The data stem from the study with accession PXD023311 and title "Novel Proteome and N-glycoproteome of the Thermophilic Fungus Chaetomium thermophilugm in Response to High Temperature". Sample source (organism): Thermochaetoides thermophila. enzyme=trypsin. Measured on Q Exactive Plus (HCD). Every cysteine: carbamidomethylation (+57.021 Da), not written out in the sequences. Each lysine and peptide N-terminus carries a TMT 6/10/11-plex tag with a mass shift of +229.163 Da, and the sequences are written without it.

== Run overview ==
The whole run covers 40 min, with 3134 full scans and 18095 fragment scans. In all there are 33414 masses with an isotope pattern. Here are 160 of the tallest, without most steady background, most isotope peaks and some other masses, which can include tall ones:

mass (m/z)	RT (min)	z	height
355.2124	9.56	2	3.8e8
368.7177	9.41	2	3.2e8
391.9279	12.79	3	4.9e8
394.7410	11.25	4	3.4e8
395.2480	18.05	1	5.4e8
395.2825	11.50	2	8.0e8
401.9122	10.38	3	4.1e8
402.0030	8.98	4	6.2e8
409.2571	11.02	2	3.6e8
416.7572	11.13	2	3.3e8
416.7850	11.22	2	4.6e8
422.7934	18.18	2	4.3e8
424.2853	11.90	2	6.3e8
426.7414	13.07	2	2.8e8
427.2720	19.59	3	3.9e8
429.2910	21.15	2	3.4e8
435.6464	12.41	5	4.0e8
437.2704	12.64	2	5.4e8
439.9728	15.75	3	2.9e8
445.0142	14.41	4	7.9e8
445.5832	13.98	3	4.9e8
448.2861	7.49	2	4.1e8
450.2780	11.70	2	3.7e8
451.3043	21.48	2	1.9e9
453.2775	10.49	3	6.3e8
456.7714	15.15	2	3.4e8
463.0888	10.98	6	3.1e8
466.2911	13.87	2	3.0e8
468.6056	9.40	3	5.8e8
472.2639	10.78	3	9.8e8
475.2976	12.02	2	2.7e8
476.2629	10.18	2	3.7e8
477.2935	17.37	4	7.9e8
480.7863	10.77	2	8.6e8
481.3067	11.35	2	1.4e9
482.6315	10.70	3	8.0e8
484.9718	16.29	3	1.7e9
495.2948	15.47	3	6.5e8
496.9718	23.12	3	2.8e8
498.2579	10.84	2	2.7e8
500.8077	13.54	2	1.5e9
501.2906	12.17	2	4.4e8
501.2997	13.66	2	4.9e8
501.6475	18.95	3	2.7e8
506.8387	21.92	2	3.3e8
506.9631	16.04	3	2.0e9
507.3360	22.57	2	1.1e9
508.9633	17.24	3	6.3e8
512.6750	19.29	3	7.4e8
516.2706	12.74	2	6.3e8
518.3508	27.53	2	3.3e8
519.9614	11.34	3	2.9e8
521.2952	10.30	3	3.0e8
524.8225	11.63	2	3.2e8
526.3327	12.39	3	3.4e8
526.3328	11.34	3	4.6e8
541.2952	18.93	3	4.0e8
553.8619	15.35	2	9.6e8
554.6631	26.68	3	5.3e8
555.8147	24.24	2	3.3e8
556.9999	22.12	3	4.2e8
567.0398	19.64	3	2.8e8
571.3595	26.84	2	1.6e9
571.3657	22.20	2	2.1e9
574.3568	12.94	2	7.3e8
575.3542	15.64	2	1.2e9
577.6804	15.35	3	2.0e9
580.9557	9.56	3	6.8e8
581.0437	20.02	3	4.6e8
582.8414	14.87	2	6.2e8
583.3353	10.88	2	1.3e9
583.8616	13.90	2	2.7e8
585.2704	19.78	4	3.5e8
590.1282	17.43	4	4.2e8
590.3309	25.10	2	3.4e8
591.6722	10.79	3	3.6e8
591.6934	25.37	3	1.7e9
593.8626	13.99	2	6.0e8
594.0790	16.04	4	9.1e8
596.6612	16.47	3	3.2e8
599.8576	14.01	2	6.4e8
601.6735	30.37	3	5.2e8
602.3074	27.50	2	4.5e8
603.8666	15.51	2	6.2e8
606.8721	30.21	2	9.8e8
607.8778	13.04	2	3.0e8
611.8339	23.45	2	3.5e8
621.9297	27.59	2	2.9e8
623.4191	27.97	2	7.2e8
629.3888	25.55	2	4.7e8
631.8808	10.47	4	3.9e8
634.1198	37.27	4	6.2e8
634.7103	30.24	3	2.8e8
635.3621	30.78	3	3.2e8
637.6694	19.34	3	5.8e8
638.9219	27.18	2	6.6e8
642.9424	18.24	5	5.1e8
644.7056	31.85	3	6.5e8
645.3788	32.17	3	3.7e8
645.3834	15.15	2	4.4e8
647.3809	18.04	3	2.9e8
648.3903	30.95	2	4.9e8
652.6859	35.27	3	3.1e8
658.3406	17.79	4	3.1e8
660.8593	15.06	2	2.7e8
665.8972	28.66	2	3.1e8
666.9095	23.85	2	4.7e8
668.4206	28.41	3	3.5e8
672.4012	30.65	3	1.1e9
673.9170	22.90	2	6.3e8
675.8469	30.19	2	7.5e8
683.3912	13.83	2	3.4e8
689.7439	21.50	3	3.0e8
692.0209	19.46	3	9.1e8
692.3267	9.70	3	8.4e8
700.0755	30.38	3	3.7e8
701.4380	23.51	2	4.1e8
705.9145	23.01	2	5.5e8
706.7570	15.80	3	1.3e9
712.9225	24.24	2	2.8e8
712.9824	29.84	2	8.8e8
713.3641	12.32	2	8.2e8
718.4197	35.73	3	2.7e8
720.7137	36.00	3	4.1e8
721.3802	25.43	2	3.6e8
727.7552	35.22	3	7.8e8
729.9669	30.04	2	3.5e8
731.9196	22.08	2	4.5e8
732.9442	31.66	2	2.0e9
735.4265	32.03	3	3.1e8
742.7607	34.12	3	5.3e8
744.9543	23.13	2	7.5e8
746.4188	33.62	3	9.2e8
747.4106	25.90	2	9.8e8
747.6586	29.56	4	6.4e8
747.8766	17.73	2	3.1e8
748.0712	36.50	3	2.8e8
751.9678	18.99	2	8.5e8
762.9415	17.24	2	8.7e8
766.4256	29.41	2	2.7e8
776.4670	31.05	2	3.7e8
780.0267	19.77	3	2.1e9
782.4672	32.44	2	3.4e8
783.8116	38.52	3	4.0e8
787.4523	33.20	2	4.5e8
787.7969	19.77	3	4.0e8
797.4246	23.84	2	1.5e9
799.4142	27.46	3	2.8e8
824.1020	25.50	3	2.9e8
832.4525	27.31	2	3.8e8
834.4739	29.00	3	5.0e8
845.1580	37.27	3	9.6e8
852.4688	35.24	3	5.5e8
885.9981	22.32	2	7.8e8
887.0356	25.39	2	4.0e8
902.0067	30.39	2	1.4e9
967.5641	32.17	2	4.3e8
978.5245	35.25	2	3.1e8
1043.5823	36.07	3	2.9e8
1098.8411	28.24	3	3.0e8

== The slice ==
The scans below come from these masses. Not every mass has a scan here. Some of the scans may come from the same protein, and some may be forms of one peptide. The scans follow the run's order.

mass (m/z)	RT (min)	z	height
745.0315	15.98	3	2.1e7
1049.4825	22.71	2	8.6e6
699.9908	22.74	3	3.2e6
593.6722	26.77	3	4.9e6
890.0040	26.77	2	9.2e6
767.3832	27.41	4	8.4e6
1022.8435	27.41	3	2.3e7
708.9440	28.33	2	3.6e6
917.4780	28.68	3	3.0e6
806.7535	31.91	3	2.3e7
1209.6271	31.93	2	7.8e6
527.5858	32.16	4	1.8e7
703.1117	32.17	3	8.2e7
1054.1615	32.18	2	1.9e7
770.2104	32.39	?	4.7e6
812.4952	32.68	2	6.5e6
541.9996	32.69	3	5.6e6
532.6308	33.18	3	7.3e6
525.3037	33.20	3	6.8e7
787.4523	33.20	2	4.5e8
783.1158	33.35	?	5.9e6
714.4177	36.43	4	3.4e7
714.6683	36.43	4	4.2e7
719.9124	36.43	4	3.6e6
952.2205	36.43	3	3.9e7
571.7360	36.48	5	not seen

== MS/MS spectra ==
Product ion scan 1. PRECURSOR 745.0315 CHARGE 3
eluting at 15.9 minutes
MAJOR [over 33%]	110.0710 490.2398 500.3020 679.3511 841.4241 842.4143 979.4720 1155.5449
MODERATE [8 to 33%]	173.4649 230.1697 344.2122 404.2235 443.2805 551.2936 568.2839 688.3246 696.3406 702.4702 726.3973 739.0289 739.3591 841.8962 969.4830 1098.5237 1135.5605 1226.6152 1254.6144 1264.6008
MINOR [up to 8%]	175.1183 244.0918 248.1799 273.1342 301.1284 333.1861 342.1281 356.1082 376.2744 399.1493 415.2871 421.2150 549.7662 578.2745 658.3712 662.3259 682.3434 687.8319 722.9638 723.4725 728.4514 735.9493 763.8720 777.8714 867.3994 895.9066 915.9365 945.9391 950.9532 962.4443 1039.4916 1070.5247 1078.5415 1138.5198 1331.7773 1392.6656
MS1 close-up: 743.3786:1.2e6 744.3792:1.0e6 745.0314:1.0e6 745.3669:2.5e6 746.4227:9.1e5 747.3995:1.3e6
Rank 1: NVGPEDQEGVHYQFAGTR 0.99
Fragment ions:
ion	m/z
y1	175.1183
y3	333.1861
y4	404.2235
y5	551.2936
y6	679.3511
y7	842.4143
y8	979.4720
y8(2+)	490.2398
y9	1078.5415
y10	1135.5605
y10(2+)	568.2839
y11	1264.6008
y12	1392.6656
y15(2+)	867.3994
y16(2+)	895.9066
b1	344.2122
b2	443.2805
b3	500.3020
b5	726.3973
b6	841.4241
b7	969.4830
b8	1098.5237
b9	1155.5449
b10	1254.6144
b11(2+)	696.3406
b12(2+)	777.8714
b13(2+)	841.8962
b15(2+)	950.9532
y6-NH3	662.3259
y8-NH3	962.4443
y12-NH3(2+)	688.3246
b9-NH3	1138.5198
b11-NH3(2+)	687.8319
a2	415.2871
a8	1070.5247
a10	1226.6152
prec-H2O(3+)	739.0289
prec-NH3(3+)	739.3591
internal DQ	244.0918
internal HY-CO	273.1342
internal HY	301.1284
internal PED	342.1281
internal GPED	399.1493
imm. H	110.0710
whole tag	230.1697

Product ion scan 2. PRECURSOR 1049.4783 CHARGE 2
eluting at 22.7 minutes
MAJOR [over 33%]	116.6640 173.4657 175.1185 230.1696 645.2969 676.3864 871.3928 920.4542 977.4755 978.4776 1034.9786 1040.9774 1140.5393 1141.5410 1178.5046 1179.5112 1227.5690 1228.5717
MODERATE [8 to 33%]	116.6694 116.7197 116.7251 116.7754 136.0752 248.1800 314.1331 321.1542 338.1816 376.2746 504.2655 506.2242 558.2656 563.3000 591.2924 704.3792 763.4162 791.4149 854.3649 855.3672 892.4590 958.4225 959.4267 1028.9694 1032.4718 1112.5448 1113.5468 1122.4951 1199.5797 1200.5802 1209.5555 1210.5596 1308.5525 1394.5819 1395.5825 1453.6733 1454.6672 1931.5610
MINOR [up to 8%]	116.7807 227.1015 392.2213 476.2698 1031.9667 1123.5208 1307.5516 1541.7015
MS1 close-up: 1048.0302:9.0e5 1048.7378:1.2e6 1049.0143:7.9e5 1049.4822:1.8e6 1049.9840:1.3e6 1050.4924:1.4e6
Rank 1: Q(-nh3)YSLSEGYSPESGYYR 0.75
Fragment ions:
ion	m/z
y1	175.1185
y2	338.1816
y4	558.2656
y5	645.2969
y7	871.3928
y8	958.4225
y10	1178.5046
y11	1307.5516
y12	1394.5819
b2	504.2655
b3	591.2924
b4	704.3792
b5	791.4149
b6	920.4542
b7	977.4755
b8	1140.5393
b9	1227.5690
b11	1453.6733
y2-NH3	321.1542
y7-NH3	854.3649
b8-NH3	1123.5208
b9-H2O	1209.5555
a2	476.2698
a3	563.3000
a4	676.3864
a5	763.4162
a6	892.4590
a8	1112.5448
a9	1199.5797
prec-NH3(2+)	1040.9774
internal PE	227.1015
internal SPE	314.1331
imm. Y	136.0752
whole tag	230.1696
y7-NH3 13C	855.3672
y8 13C	959.4267
b7 13C	978.4776
a8 13C	1113.5468
b8 13C	1141.5410
y10 13C	1179.5112
a9 13C	1200.5802
b9-H2O 13C	1210.5596
b9 13C	1228.5717

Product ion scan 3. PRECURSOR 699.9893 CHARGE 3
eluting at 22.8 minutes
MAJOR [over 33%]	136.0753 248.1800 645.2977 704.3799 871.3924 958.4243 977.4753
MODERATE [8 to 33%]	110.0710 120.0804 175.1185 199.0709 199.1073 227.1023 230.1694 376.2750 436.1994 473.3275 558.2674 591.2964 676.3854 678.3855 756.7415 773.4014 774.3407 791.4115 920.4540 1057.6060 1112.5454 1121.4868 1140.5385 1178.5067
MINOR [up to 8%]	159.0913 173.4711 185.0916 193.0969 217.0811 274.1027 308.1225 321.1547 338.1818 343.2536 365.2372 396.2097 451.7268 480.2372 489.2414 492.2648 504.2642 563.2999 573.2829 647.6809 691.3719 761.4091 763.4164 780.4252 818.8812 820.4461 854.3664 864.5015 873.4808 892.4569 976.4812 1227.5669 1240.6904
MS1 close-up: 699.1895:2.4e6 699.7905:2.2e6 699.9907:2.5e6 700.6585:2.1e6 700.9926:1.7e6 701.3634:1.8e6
Rank 1: Q(-nh3)YSLSEGYSPESGYYR 0.75
Fragment ions:
ion	m/z
y1	175.1185
y2	338.1818
y4	558.2674
y5	645.2977
y6	774.3407
y7	871.3924
y7(2+)	436.1994
y8	958.4243
y9	1121.4868
y10	1178.5067
b2	504.2642
b3	591.2964
b4	704.3799
b5	791.4115
b6	920.4540
b7	977.4753
b8	1140.5385
b9	1227.5669
y2-NH3	321.1547
y7-NH3	854.3664
b3-H2O	573.2829
b5-H2O	773.4014
a3	563.2999
a4	676.3854
a5	763.4164
a6	892.4569
a8	1112.5454
internal SP	185.0916
internal SE-H2O	199.0709
internal PE-CO	199.1073
internal SE	217.0811
internal PE	227.1023
internal SEG	274.1027
internal GYS	308.1225
imm. Y	136.0753
whole tag	230.1694

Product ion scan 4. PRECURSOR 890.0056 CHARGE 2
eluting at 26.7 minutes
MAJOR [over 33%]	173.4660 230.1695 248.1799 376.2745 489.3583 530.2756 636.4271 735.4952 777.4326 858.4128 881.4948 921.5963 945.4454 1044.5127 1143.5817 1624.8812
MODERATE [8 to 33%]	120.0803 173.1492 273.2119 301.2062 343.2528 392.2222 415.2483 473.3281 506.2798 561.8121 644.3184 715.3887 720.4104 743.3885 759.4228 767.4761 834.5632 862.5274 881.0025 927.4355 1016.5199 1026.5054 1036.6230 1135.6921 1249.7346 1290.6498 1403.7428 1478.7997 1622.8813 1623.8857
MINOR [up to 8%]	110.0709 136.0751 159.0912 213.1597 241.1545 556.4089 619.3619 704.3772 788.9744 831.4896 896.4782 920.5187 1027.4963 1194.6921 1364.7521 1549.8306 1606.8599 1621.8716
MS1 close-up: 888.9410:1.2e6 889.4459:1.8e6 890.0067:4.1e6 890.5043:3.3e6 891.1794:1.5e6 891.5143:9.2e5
Rank 1: ANDNVN(deam)SVVFLK 0.99
Fragment ions:
ion	m/z
y1	376.2745
y2	489.3583
y3	636.4271
y4	735.4952
y5	834.5632
y6	921.5963
y7	1036.6230
y8	1135.6921
y9	1249.7346
y10	1364.7521
y11	1478.7997
b1	301.2062
b2	415.2483
b3	530.2756
b4	644.3184
b5	743.3885
b6	858.4128
b7	945.4454
b8	1044.5127
b9	1143.5817
b10	1290.6498
b11	1403.7428
b7-H2O	927.4355
b8-H2O	1026.5054
b8-NH3	1027.4963
a1	273.2119
a5	715.3887
a8	1016.5199
prec-H2O(2+)	881.0025
prec-NH3(2+)	881.4948
imm. F	120.0803
whole tag	230.1695

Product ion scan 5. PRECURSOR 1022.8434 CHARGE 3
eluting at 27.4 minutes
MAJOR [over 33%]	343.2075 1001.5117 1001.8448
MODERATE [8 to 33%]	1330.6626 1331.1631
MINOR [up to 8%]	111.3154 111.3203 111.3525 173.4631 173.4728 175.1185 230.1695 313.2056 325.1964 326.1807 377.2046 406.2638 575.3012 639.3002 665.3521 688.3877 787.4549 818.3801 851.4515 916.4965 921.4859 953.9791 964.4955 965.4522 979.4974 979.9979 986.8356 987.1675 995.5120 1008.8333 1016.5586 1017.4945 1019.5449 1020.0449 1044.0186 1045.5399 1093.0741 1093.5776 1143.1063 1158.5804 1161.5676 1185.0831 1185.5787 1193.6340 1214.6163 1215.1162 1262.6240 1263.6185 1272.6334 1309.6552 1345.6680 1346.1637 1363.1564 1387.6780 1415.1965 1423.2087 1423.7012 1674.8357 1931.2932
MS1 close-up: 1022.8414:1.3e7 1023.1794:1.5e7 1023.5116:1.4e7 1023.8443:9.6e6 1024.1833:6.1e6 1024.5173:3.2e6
Rank 1: M(ox)FDLVEEQRPNSLTPVFVTCDPAR 0.90
Fragment ions:
ion	m/z
y1	175.1185
y3	343.2075
y7	818.3801
y8	965.4522
y10	1161.5676
y11	1262.6240
y17(2+)	979.4974
y18(2+)	1044.0186
y21(2+)	1214.6163
y23(2+)	1345.6680
b1	377.2046
b3	639.3002
b5	851.4515
y3-H2O	325.1964
y3-NH3	326.1807
y22-NH3(2+)	1263.6185
b3-CH4SO	575.3012
b4-CH4SO	688.3877
b5-CH4SO	787.4549
b6-CH4SO	916.4965
b7-CH4SO	1045.5399
prec-CH4SO(3+)	1001.5117
whole tag	230.1695
y17(2+) 13C	979.9979
prec-CH4SO(3+) 13C	1001.8448
y21(2+) 13C	1215.1162
y23(2+) 13C	1346.1637

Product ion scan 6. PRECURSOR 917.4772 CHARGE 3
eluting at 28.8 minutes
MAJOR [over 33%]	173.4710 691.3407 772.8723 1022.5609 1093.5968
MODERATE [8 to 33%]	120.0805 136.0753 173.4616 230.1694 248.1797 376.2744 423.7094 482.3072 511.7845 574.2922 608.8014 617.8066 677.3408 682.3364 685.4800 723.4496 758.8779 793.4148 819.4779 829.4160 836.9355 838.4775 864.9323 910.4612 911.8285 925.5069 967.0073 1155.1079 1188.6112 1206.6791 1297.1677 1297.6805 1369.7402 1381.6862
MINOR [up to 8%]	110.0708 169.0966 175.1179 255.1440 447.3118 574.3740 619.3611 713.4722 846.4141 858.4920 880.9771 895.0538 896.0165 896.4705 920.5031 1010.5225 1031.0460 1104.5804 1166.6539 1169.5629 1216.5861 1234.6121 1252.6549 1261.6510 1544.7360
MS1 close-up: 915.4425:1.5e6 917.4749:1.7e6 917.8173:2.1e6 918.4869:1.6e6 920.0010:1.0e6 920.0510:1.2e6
Rank 1: ERESDSITSFYLAPSDGALPLPR 0.99
Fragment ions:
ion	m/z
y1	175.1179
y4	482.3072
y7	723.4496
y8	838.4775
y9	925.5069
y10	1022.5609
y10(2+)	511.7845
y11	1093.5968
y12	1206.6791
y13	1369.7402
y19(2+)	1010.5225
b5	846.4141
b5(2+)	423.7094
b8(2+)	574.2922
b9	1234.6121
b9(2+)	617.8066
b10	1381.6862
b10(2+)	691.3407
b11	1544.7360
b11(2+)	772.8723
b12(2+)	829.4160
b13(2+)	864.9323
y2-NH3	255.1440
y15-H2O(2+)	793.4148
b9-H2O	1216.5861
b9-H2O(2+)	608.8014
b10-H2O(2+)	682.3364
internal AP	169.0966
imm. F	120.0805
imm. Y	136.0753
whole tag	230.1694

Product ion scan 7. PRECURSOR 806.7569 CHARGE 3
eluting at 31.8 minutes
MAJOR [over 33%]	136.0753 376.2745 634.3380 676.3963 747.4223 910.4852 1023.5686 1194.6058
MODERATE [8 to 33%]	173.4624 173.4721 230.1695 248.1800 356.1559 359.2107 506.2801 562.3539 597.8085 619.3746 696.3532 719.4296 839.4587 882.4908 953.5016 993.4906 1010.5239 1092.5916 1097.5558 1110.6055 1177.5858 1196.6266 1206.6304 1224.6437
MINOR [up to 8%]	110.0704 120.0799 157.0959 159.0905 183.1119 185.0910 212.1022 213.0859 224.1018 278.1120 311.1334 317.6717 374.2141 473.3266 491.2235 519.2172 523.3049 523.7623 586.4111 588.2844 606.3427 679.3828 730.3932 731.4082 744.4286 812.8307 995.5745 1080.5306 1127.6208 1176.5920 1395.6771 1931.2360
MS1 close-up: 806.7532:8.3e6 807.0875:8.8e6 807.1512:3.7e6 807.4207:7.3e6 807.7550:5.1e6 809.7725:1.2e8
Rank 1: EFQLYLSNPSGNYGGWK 0.99
Fragment ions:
ion	m/z
y1	376.2745
y2	562.3539
y3	619.3746
y4	676.3963
y5	839.4587
y6	953.5016
y7	1010.5239
y8	1097.5558
y9	1194.6058
y9(2+)	597.8085
y11	1395.6771
b1	359.2107
b2	506.2801
b3	634.3380
b4	747.4223
b5	910.4852
b6	1023.5686
b7	1110.6055
b8	1224.6437
y7-NH3	993.4906
y8-NH3	1080.5306
y9-H2O	1176.5920
y9-NH3	1177.5858
b4-NH3	730.3932
b7-H2O	1092.5916
b8-H2O	1206.6304
a3	606.3427
a4	719.4296
a5	882.4908
a6	995.5745
internal PS-CO	157.0959
internal PS	185.0910
internal NP	212.1022
internal NY	278.1120
internal NPSG	356.1559
internal PSGNY	519.2172
imm. F	120.0799
imm. Y	136.0753
imm. W	159.0905
whole tag	230.1695

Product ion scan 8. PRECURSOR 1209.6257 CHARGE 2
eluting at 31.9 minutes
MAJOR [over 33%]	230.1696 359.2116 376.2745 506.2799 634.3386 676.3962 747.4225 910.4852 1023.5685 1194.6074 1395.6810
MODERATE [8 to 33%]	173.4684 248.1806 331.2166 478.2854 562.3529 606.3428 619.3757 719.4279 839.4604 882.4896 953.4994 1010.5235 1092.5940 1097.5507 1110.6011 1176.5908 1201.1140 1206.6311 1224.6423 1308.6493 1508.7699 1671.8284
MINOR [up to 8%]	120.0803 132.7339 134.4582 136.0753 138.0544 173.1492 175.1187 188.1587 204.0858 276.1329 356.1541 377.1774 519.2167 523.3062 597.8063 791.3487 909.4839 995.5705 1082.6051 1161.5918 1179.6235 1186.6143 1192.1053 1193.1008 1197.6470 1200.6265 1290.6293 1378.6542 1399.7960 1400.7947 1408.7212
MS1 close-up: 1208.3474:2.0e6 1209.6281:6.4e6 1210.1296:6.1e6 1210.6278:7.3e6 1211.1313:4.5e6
Same neutral mass as scan 7, at another charge and at about the same time. Recurring here: that scan's y4, y5, y6, y7, y8, y9, y9(2+) and y11.
Rank 1: EFQLYLSNPSGNYGGWK 0.99
Fragment ions:
ion	m/z
y1	376.2745
y2	562.3529
y3	619.3757
y4	676.3962
y5	839.4604
y6	953.4994
y7	1010.5235
y8	1097.5507
y9	1194.6074
y9(2+)	597.8063
y10	1308.6493
y11	1395.6810
y12	1508.7699
y13	1671.8284
b1	359.2116
b2	506.2799
b3	634.3386
b4	747.4225
b5	910.4852
b6	1023.5685
b7	1110.6011
b8	1224.6423
b10	1408.7212
y9-H2O	1176.5908
y10-H2O	1290.6293
y11-NH3	1378.6542
b7-H2O	1092.5940
b8-H2O	1206.6311
a1	331.2166
a2	478.2854
a3	606.3428
a4	719.4279
a5	882.4896
a6	995.5705
a7	1082.6051
prec-H2O(2+)	1200.6265
prec-NH3(2+)	1201.1140
internal FQ	276.1329
internal NPSG	356.1541
internal PSGNY	519.2167
imm. F	120.0803
imm. Y	136.0753
whole tag	230.1696

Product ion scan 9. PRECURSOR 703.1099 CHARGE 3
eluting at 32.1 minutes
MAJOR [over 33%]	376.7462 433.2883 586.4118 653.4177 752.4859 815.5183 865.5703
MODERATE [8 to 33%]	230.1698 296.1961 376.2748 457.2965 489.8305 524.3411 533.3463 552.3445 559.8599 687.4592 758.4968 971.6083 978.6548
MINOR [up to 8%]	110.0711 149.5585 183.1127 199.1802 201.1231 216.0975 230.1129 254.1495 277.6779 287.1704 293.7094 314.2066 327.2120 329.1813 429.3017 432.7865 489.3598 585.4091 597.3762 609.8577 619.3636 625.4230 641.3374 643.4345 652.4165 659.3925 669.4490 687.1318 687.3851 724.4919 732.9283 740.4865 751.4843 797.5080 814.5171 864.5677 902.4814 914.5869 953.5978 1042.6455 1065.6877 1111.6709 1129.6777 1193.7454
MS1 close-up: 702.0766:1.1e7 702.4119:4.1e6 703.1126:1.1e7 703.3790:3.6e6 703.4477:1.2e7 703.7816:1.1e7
Rank 1: AGVPVVLISAGVGATPLK 0.99
Fragment ions:
ion	m/z
y1	376.2748
y2	489.3598
y3	586.4118
y3(2+)	293.7094
y4	687.4592
y5	758.4968
y6	815.5183
y7	914.5869
y8	971.6083
y9	1042.6455
y10	1129.6777
b3	457.2965
b5	653.4177
b6	752.4859
b7	865.5703
b8	978.6548
b9	1065.6877
b11	1193.7454
y4-H2O	669.4490
y5-H2O	740.4865
y6-H2O	797.5080
y8-H2O	953.5978
y10-H2O	1111.6709
a3	429.3017
a5	625.4230
a6	724.4919
internal IS-H2O	183.1127
internal IS	201.1231
internal SAG	216.0975
internal GAT	230.1129
internal GVP	254.1495
internal VPV	296.1961
internal LIS	314.2066
internal ISAG	329.1813
whole tag	230.1698

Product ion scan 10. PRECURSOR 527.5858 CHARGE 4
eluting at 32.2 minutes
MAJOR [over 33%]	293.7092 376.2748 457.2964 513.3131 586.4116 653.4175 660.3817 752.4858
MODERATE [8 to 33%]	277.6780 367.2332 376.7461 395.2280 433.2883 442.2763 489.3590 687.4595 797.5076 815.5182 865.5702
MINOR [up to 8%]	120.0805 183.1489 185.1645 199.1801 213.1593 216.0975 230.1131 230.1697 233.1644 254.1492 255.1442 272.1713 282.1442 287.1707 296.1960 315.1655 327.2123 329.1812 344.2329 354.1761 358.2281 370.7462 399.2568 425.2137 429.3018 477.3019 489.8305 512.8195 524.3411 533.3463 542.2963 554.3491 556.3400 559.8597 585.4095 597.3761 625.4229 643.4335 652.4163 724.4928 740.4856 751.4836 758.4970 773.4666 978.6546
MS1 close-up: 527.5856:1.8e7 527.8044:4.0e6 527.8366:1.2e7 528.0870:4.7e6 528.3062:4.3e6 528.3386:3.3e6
The same neutral mass as scan 9, at another charge and at about the same time. Recurring here: scan 9's b8, y1, y2, y3, y3(2+), y4, y5 and y6.
Rank 1: AGVPVVLISAGVGATPLK 0.99
Fragment ions:
ion	m/z
y1	376.2748
y2	489.3590
y3	586.4116
y3(2+)	293.7092
y4	687.4595
y4(2+)	344.2329
y5	758.4970
y6	815.5182
b2	358.2281
b3	457.2964
b4	554.3491
b5	653.4175
b6	752.4858
b7	865.5702
b8	978.6546
y5-H2O	740.4856
y5-H2O(2+)	370.7462
y6-H2O	797.5076
y6-H2O(2+)	399.2568
y8-H2O(2+)	477.3019
y9-H2O(2+)	512.8195
y9-NH3(2+)	513.3131
y10-H2O(2+)	556.3400
a3	429.3018
a5	625.4229
a6	724.4928
internal VL-CO	185.1645
internal VL	213.1593
internal SAG	216.0975
internal GAT	230.1131
internal GVP	254.1492
internal VPV	296.1960
internal SAGV	315.1655
internal ISAG	329.1812
whole tag	230.1697

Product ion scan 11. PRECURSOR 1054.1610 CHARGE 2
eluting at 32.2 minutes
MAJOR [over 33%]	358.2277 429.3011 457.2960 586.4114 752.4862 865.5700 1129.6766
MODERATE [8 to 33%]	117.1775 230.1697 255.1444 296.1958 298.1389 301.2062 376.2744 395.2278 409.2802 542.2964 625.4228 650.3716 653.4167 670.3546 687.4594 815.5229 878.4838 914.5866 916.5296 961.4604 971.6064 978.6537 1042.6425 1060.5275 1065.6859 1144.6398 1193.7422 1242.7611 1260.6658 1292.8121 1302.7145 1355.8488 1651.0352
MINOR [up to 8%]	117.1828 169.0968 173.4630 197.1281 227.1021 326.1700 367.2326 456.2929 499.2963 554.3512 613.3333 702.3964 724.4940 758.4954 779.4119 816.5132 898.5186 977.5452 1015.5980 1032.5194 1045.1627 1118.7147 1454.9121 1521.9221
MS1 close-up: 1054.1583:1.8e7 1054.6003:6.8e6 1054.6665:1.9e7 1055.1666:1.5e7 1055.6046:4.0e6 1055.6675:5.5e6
The same neutral mass as scan 9, in a different charge state and at about the same time. Shared peaks include scan 9's y3, y4, y5, y6, y7, y8, y9 and y10.
Rank 1: AGVPVVLISAGVGATPLK 0.99
Fragment ions:
ion	m/z
y1	376.2744
y3	586.4114
y4	687.4594
y5	758.4954
y6	815.5229
y7	914.5866
y8	971.6064
y9	1042.6425
y10	1129.6766
y11	1242.7611
y12	1355.8488
y13	1454.9121
y15	1651.0352
b1	301.2062
b2	358.2277
b3	457.2960
b4	554.3512
b5	653.4167
b6	752.4862
b7	865.5700
b8	978.6537
b9	1065.6859
b11	1193.7422
b12	1292.8121
b15	1521.9221
b10-H2O	1118.7147
a3	429.3011
a5	625.4228
a6	724.4940
prec-H2O(2+)	1045.1627
internal VP	197.1281
internal VPV	296.1958
internal PVVL	409.2802
whole tag	230.1697

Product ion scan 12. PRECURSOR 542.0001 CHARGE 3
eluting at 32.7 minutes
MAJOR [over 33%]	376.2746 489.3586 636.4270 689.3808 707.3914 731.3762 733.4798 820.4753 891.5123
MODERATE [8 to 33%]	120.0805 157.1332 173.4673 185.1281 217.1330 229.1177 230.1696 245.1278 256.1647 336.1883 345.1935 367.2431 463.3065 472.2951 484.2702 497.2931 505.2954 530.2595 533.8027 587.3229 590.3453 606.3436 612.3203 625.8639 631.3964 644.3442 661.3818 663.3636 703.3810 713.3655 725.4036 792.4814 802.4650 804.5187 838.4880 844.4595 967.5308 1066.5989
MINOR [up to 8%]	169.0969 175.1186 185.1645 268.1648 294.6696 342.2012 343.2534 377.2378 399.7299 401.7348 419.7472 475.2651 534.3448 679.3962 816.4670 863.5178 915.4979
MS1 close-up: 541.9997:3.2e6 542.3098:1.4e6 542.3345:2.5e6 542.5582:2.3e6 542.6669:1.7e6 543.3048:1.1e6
Rank 1: FQTTLAPFLK 0.99
Fragment ions:
ion	m/z
y1	376.2746
y2	489.3586
y3	636.4270
y4	733.4798
y4(2+)	367.2431
y5	804.5187
b1	377.2378
b2	505.2954
b3	606.3436
b4	707.3914
b5	820.4753
b6	891.5123
b4-H2O	689.3808
b5-H2O	802.4650
a4	679.3962
a5	792.4814
a6	863.5178
internal LA-CO	157.1332
internal AP	169.0969
internal LA	185.1281
internal PF-CO	217.1330
internal PF	245.1278
imm. F	120.0805
whole tag	230.1696

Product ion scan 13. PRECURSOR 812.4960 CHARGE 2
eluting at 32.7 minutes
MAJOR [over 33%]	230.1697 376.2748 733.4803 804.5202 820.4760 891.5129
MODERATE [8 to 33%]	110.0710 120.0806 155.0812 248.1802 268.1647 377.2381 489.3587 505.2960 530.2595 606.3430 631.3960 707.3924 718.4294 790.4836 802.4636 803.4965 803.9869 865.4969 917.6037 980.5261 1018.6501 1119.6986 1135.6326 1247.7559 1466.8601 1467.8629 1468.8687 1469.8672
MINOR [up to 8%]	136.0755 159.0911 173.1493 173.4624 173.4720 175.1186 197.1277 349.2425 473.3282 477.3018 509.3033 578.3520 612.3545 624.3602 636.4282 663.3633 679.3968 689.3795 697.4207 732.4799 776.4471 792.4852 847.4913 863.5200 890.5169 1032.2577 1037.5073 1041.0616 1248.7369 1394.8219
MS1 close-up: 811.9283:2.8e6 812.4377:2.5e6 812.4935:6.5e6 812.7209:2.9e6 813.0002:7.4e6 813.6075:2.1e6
Same neutral mass as scan 12, in a different charge state and at about the same time. The peaks in common include scan 12's b4, b5, b6, y1, y2, y3, y4 and y5.
Rank 1: FQTTLAPFLK 0.99
Fragment ions:
ion	m/z
y1	376.2748
y2	489.3587
y3	636.4282
y4	733.4803
y5	804.5202
y6	917.6037
y7	1018.6501
y8	1119.6986
y9	1247.7559
b1	377.2381
b2	505.2960
b3	606.3430
b4	707.3924
b5	820.4760
b6	891.5129
b8	1135.6326
b4-H2O	689.3795
b5-H2O	802.4636
a1	349.2425
a2	477.3018
a3	578.3520
a4	679.3968
a5	792.4852
a6	863.5200
prec-H2O(2+)	803.4965
prec-NH3(2+)	803.9869
imm. F	120.0806
whole tag	230.1697

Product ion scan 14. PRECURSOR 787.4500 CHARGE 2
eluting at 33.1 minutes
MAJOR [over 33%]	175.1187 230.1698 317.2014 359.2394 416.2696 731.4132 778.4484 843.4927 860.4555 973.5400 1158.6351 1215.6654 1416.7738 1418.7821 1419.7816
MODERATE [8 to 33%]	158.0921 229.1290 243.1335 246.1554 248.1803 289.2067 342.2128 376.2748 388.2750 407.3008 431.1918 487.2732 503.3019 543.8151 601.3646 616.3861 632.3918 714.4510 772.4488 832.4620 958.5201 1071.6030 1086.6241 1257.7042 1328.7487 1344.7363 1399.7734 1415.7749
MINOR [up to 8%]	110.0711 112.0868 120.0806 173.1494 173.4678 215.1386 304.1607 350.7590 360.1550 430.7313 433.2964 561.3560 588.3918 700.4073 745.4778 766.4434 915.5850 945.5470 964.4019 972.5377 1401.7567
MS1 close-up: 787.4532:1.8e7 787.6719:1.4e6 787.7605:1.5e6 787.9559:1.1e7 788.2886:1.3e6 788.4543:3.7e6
Rank 1: SVSLDEIIEIAR 0.99
Fragment ions:
ion	m/z
y1	175.1187
y2	246.1554
y3	359.2394
y5	601.3646
y6	714.4510
y7	843.4927
y8	958.5201
y9	1071.6030
y10	1158.6351
y11	1257.7042
b1	317.2014
b2	416.2696
b3	503.3019
b4	616.3861
b5	731.4132
b6	860.4555
b7	973.5400
b8	1086.6241
b9	1215.6654
b10	1328.7487
y1-NH3	158.0921
y2-NH3	229.1290
y3-NH3	342.2128
a1	289.2067
a2	388.2750
a4	588.3918
a6	832.4620
a7	945.5470
prec-H2O(2+)	778.4484
internal EI-CO	215.1386
internal EI	243.1335
imm. R-NH3	112.0868
whole tag	230.1698

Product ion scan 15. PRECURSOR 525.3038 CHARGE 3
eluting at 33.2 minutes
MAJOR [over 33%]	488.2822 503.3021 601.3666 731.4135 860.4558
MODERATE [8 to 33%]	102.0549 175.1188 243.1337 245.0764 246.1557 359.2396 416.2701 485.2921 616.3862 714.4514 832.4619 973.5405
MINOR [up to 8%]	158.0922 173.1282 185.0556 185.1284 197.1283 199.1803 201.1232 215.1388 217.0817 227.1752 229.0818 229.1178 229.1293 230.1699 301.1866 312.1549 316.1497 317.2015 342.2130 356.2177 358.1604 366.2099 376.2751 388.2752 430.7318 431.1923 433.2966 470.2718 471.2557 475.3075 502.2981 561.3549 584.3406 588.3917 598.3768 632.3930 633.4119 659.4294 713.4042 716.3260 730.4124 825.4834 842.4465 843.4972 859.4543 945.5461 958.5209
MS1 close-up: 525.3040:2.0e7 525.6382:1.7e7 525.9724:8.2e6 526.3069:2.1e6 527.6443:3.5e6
Same neutral mass as scan 14, at another charge and at about the same time. Shared peaks include that scan's b7, y1, y2, y3, y5, y6, y7 and y8.
Rank 1: SVSLDEIIEIAR 0.99
Fragment ions:
ion	m/z
y1	175.1188
y2	246.1557
y3	359.2396
y4	488.2822
y5	601.3666
y5(2+)	301.1866
y6	714.4514
y7	843.4972
y8	958.5209
b1	317.2015
b2	416.2701
b3	503.3021
b4	616.3862
b5	731.4135
b6	860.4558
b7	973.5405
y1-NH3	158.0922
y2-NH3	229.1293
y3-NH3	342.2130
y4-H2O	470.2718
y4-NH3	471.2557
y5-NH3	584.3406
y7-H2O	825.4834
b3-H2O	485.2921
b4-H2O	598.3768
b5-H2O	713.4042
b6-H2O	842.4465
a2	388.2752
a3	475.3075
a4	588.3917
a6	832.4619
a7	945.5461
internal SL-CO	173.1282
internal IA	185.1284
internal II-CO	199.1803
internal SL	201.1232
internal EI-CO	215.1388
internal DE-CO	217.0817
internal II	227.1752
internal LD	229.1178
internal EI	243.1337
internal DE	245.0764
internal SLD	316.1497
internal EII	356.2177
internal LDE	358.1604
imm. E	102.0549
whole tag	230.1699

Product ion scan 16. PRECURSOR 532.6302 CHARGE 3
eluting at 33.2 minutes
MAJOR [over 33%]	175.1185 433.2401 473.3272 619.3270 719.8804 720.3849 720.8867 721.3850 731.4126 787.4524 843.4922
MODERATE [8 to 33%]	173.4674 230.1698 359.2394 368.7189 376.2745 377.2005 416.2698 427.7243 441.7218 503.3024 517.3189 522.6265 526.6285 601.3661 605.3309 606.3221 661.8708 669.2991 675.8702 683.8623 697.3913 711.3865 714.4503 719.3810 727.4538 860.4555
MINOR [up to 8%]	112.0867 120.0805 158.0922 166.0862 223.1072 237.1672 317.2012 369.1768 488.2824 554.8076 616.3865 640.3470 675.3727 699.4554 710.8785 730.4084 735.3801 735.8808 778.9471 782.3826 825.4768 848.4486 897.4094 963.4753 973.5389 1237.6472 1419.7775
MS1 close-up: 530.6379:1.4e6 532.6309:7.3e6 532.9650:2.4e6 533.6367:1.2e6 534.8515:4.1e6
Against scan 15, the neutral mass is about 21.98 Da heavier. The peaks in common include that scan's b3, b4, b5, y1, y3, y4, y5 and y6.
Rank 1: SVSLDEIIEIAR + a sodium ion in place of a proton (+21.982 Da) (site open) 0.90
Fragment ions:
ion	m/z
y1	175.1185
y3	359.2394
y4	488.2824
y5	601.3661
y6	714.4503
y7(2+)	433.2401
y11(2+)	640.3470
b1	317.2012
b2	416.2698
b3	503.3024
b4	616.3865
b5	731.4126
b9	1237.6472
y1-NH3	158.0922
y7-NH3	848.4486
y8-NH3	963.4753
prec-H2O(3+)	526.6285
imm. R-NH3	112.0867
whole tag	230.1698

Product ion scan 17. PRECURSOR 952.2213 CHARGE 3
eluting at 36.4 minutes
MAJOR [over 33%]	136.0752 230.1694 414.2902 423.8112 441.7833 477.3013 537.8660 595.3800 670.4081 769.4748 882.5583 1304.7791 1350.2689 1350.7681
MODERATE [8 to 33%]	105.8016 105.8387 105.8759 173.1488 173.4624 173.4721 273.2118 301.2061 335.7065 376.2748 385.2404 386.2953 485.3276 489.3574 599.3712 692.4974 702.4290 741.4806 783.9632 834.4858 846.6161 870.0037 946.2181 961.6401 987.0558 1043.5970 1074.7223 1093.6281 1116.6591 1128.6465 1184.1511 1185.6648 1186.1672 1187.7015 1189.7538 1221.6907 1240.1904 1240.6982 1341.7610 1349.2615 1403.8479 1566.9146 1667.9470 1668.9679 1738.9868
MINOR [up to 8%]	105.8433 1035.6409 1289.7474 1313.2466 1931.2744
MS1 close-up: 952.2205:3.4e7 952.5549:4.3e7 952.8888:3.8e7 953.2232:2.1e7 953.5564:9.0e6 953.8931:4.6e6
Rank 1: ALANAVLAYATYVDDLDKLK 0.99
Fragment ions:
ion	m/z
y1	376.2748
y2	489.3574
y3	846.6161
y3(2+)	423.8112
y4	961.6401
y5	1074.7223
y5(2+)	537.8660
y6	1189.7538
y6(2+)	595.3800
y7	1304.7791
y8	1403.8479
y8(2+)	702.4290
y9	1566.9146
y9(2+)	783.9632
y10	1667.9470
y10(2+)	834.4858
y11	1738.9868
y11(2+)	870.0037
y13(2+)	987.0558
y14(2+)	1043.5970
y16(2+)	1128.6465
y17(2+)	1185.6648
b1	301.2061
b2	414.2902
b3	485.3276
b4	599.3712
b5	670.4081
b6	769.4748
b7	882.5583
b9	1116.6591
b10	1187.7015
b19(2+)	1240.1904
a1	273.2118
a2	386.2953
a6	741.4806
prec-H2O(3+)	946.2181
imm. Y	136.0752
whole tag	230.1694
y17(2+) 13C	1186.1672
b19(2+) 13C	1240.6982

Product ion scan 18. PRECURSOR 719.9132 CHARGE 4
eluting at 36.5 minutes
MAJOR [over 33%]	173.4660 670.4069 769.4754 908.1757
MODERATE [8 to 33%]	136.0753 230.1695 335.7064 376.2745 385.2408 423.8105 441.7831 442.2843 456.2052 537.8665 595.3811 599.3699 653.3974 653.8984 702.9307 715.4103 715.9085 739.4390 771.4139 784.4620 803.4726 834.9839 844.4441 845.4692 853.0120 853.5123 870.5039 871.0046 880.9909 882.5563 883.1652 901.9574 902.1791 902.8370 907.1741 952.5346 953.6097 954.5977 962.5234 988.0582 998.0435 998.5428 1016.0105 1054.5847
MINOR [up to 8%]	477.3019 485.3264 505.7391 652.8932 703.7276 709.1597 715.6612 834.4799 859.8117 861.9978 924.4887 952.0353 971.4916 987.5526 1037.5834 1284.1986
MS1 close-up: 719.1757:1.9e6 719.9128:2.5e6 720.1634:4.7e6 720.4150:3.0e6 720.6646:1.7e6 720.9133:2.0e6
Relative to scan 17, the neutral mass is about 21.98 Da heavier. Shared peaks include scan 17's b4, b5, b6, b7, y1, y3(2+), y5(2+) and y6(2+). Shifted by that mass, divided by the ion's charge: that scan's y10(2+) to 845.4692, y11(2+) to 880.9909, y13(2+) to 998.0435, y14(2+) to 1054.5847.
Rank 1: ALANAVLAYATYVDDLDKLK + a sodium ion in place of a proton (+21.982 Da) (site open) 0.90
Fragment ions:
ion	m/z
y1	376.2745
y3(2+)	423.8105
y5(2+)	537.8665
y6(2+)	595.3811
y10(2+)	845.4692
y11(2+)	880.9909
y12(2+)	962.5234
y13(2+)	998.0435
y14(2+)	1054.5847
b3	485.3264
b4	599.3699
b5	670.4069
b6	769.4754
b7	882.5563
prec-H2O(4+)	715.4103
prec-NH3(4+)	715.6612
imm. Y	136.0753
whole tag	230.1695
prec-NH3(4+) 13C	715.9085
y13(2+) 13C	998.5428

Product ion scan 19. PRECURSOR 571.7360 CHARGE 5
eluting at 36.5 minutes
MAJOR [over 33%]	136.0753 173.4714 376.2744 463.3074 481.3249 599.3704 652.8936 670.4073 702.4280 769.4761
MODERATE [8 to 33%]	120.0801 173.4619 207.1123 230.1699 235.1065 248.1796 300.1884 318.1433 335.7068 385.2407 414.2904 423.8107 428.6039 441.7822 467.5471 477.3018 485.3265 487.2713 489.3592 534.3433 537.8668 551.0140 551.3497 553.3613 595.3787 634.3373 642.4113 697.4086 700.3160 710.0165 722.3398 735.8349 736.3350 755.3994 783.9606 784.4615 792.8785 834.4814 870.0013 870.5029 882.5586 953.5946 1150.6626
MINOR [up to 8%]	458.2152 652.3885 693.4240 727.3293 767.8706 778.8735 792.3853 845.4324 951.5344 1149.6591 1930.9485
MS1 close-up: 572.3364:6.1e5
The same neutral mass as scan 17, in a different charge state and at about the same time. Recurring here: scan 17's y2, y3(2+), y5(2+), y6(2+), y8(2+), y9(2+), y10(2+) and y11(2+).
Rank 1: ALANAVLAYATYVDDLDKLK 0.99
Fragment ions:
ion	m/z
y1	376.2744
y2	489.3592
y3(2+)	423.8107
y4(2+)	481.3249
y5(2+)	537.8668
y6(2+)	595.3787
y7(2+)	652.8936
y8(2+)	702.4280
y9(2+)	783.9606
y10(2+)	834.4814
y11(2+)	870.0013
y12(2+)	951.5344
b2	414.2904
b3	485.3265
b4	599.3704
b5	670.4073
b6	769.4761
b7	882.5586
b8	953.5946
y8-H2O(2+)	693.4240
a5	642.4113
internal AY-CO	207.1123
internal AY	235.1065
imm. Y	136.0753
whole tag	230.1699
y9(2+) 13C	784.4615
y11(2+) 13C	870.5029

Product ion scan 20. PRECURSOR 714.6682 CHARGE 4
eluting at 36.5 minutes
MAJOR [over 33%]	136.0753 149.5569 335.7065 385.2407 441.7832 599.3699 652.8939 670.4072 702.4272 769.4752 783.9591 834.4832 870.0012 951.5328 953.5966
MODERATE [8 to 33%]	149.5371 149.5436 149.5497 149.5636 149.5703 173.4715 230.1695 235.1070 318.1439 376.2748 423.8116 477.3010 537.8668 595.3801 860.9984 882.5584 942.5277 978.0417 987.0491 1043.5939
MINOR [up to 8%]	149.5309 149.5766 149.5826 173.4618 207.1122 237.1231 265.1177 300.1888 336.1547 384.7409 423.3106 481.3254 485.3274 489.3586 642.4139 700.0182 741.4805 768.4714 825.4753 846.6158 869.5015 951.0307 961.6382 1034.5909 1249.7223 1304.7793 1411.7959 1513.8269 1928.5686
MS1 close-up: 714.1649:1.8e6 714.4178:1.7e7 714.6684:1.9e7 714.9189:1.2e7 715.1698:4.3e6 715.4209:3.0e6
Rank 1: ALANAVLAYATYVDDLDKLK picked at isotope +1 0.99
Fragment ions:
ion	m/z
y1	376.2748
y2	489.3586
y3	846.6158
y3(2+)	423.8116
y4	961.6382
y4(2+)	481.3254
y5(2+)	537.8668
y6(2+)	595.3801
y7	1304.7793
y7(2+)	652.8939
y8(2+)	702.4272
y9(2+)	783.9591
y10(2+)	834.4832
y11(2+)	870.0012
y12(2+)	951.5328
y13(2+)	987.0491
y14(2+)	1043.5939
b3	485.3274
b4	599.3699
b5	670.4072
b6	769.4752
b7	882.5584
b8	953.5966
y10-H2O(2+)	825.4753
y11-H2O(2+)	860.9984
y12-H2O(2+)	942.5277
y13-H2O(2+)	978.0417
y14-H2O(2+)	1034.5909
a5	642.4139
a6	741.4805
internal AY-CO	207.1122
internal AY	235.1070
internal TY-CO	237.1231
internal TY	265.1177
internal YAT-H2O	318.1439
internal YAT	336.1547
imm. Y	136.0753
whole tag	230.1695

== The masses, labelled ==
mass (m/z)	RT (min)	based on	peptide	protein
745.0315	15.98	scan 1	NVGPEDQEGVHYQFAGTR	nitric oxide dioxygenase (G0S336)
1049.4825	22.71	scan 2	Q(-nh3)YSLSEGYSPESGYYR (uncertain)	nitric oxide dioxygenase (G0S336), if the peptide is right
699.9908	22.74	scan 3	Q(-nh3)YSLSEGYSPESGYYR (uncertain)	nitric oxide dioxygenase (G0S336), if the peptide is right
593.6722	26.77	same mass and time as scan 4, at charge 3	ANDNVN(deam)SVVFLK	nitric oxide dioxygenase (G0S336)
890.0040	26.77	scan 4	ANDNVN(deam)SVVFLK	nitric oxide dioxygenase (G0S336)
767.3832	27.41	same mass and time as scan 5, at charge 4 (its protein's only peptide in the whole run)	M(ox)FDLVEEQRPNSLTPVFVTCDPAR	Cytochrome c oxidase-like protein (G0S1N2) (rests on one peptide)
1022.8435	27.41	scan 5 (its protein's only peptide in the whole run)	M(ox)FDLVEEQRPNSLTPVFVTCDPAR	Cytochrome c oxidase-like protein (G0S1N2) (rests on one peptide)
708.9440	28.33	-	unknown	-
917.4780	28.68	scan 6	ERESDSITSFYLAPSDGALPLPR	nitric oxide dioxygenase (G0S336)
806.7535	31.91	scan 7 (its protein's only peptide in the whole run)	EFQLYLSNPSGNYGGWK	Proteasome subunit alpha type (G0SEK9) (rests on one peptide)
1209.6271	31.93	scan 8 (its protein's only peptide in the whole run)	EFQLYLSNPSGNYGGWK	Proteasome subunit alpha type (G0SEK9) (rests on one peptide)
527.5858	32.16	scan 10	AGVPVVLISAGVGATPLK	nitric oxide dioxygenase (G0S336)
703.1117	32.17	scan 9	AGVPVVLISAGVGATPLK	nitric oxide dioxygenase (G0S336)
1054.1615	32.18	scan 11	AGVPVVLISAGVGATPLK	nitric oxide dioxygenase (G0S336)
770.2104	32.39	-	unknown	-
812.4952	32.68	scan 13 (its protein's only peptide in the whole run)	FQTTLAPFLK	20S-pre-rRNA D-site endonuclease NOB1 (G0S762) (rests on one peptide)
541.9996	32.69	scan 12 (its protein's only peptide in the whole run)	FQTTLAPFLK	20S-pre-rRNA D-site endonuclease NOB1 (G0S762) (rests on one peptide)
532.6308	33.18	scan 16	SVSLDEIIEIAR + a sodium ion in place of a proton (+21.982 Da) (site open)	60S ribosomal protein L12-like protein (G0SGH8)
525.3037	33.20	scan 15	SVSLDEIIEIAR	60S ribosomal protein L12-like protein (G0SGH8)
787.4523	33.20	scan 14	SVSLDEIIEIAR	60S ribosomal protein L12-like protein (G0SGH8)
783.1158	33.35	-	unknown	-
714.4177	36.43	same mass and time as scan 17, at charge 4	ALANAVLAYATYVDDLDKLK	nitric oxide dioxygenase (G0S336)
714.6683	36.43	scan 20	ALANAVLAYATYVDDLDKLK picked at isotope +1	nitric oxide dioxygenase (G0S336)
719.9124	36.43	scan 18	ALANAVLAYATYVDDLDKLK with a sodium ion in place of a proton (+21.982 Da); the site is not settled	nitric oxide dioxygenase (G0S336)
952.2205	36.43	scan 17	ALANAVLAYATYVDDLDKLK	nitric oxide dioxygenase (G0S336)
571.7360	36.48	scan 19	ALANAVLAYATYVDDLDKLK	nitric oxide dioxygenase (G0S336)

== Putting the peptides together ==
- Scans 1, 4, 6, 9, 10, 11, 17, 18, 19 and 20: 5 peptides of nitric oxide dioxygenase (CTHT_0019520, G0S336, Chaetomium thermophilum). These scans cover residues 59-78, 164-186, 274-291 and 332-361 of its 421 residues. Scans 2 and 3 may belong here too.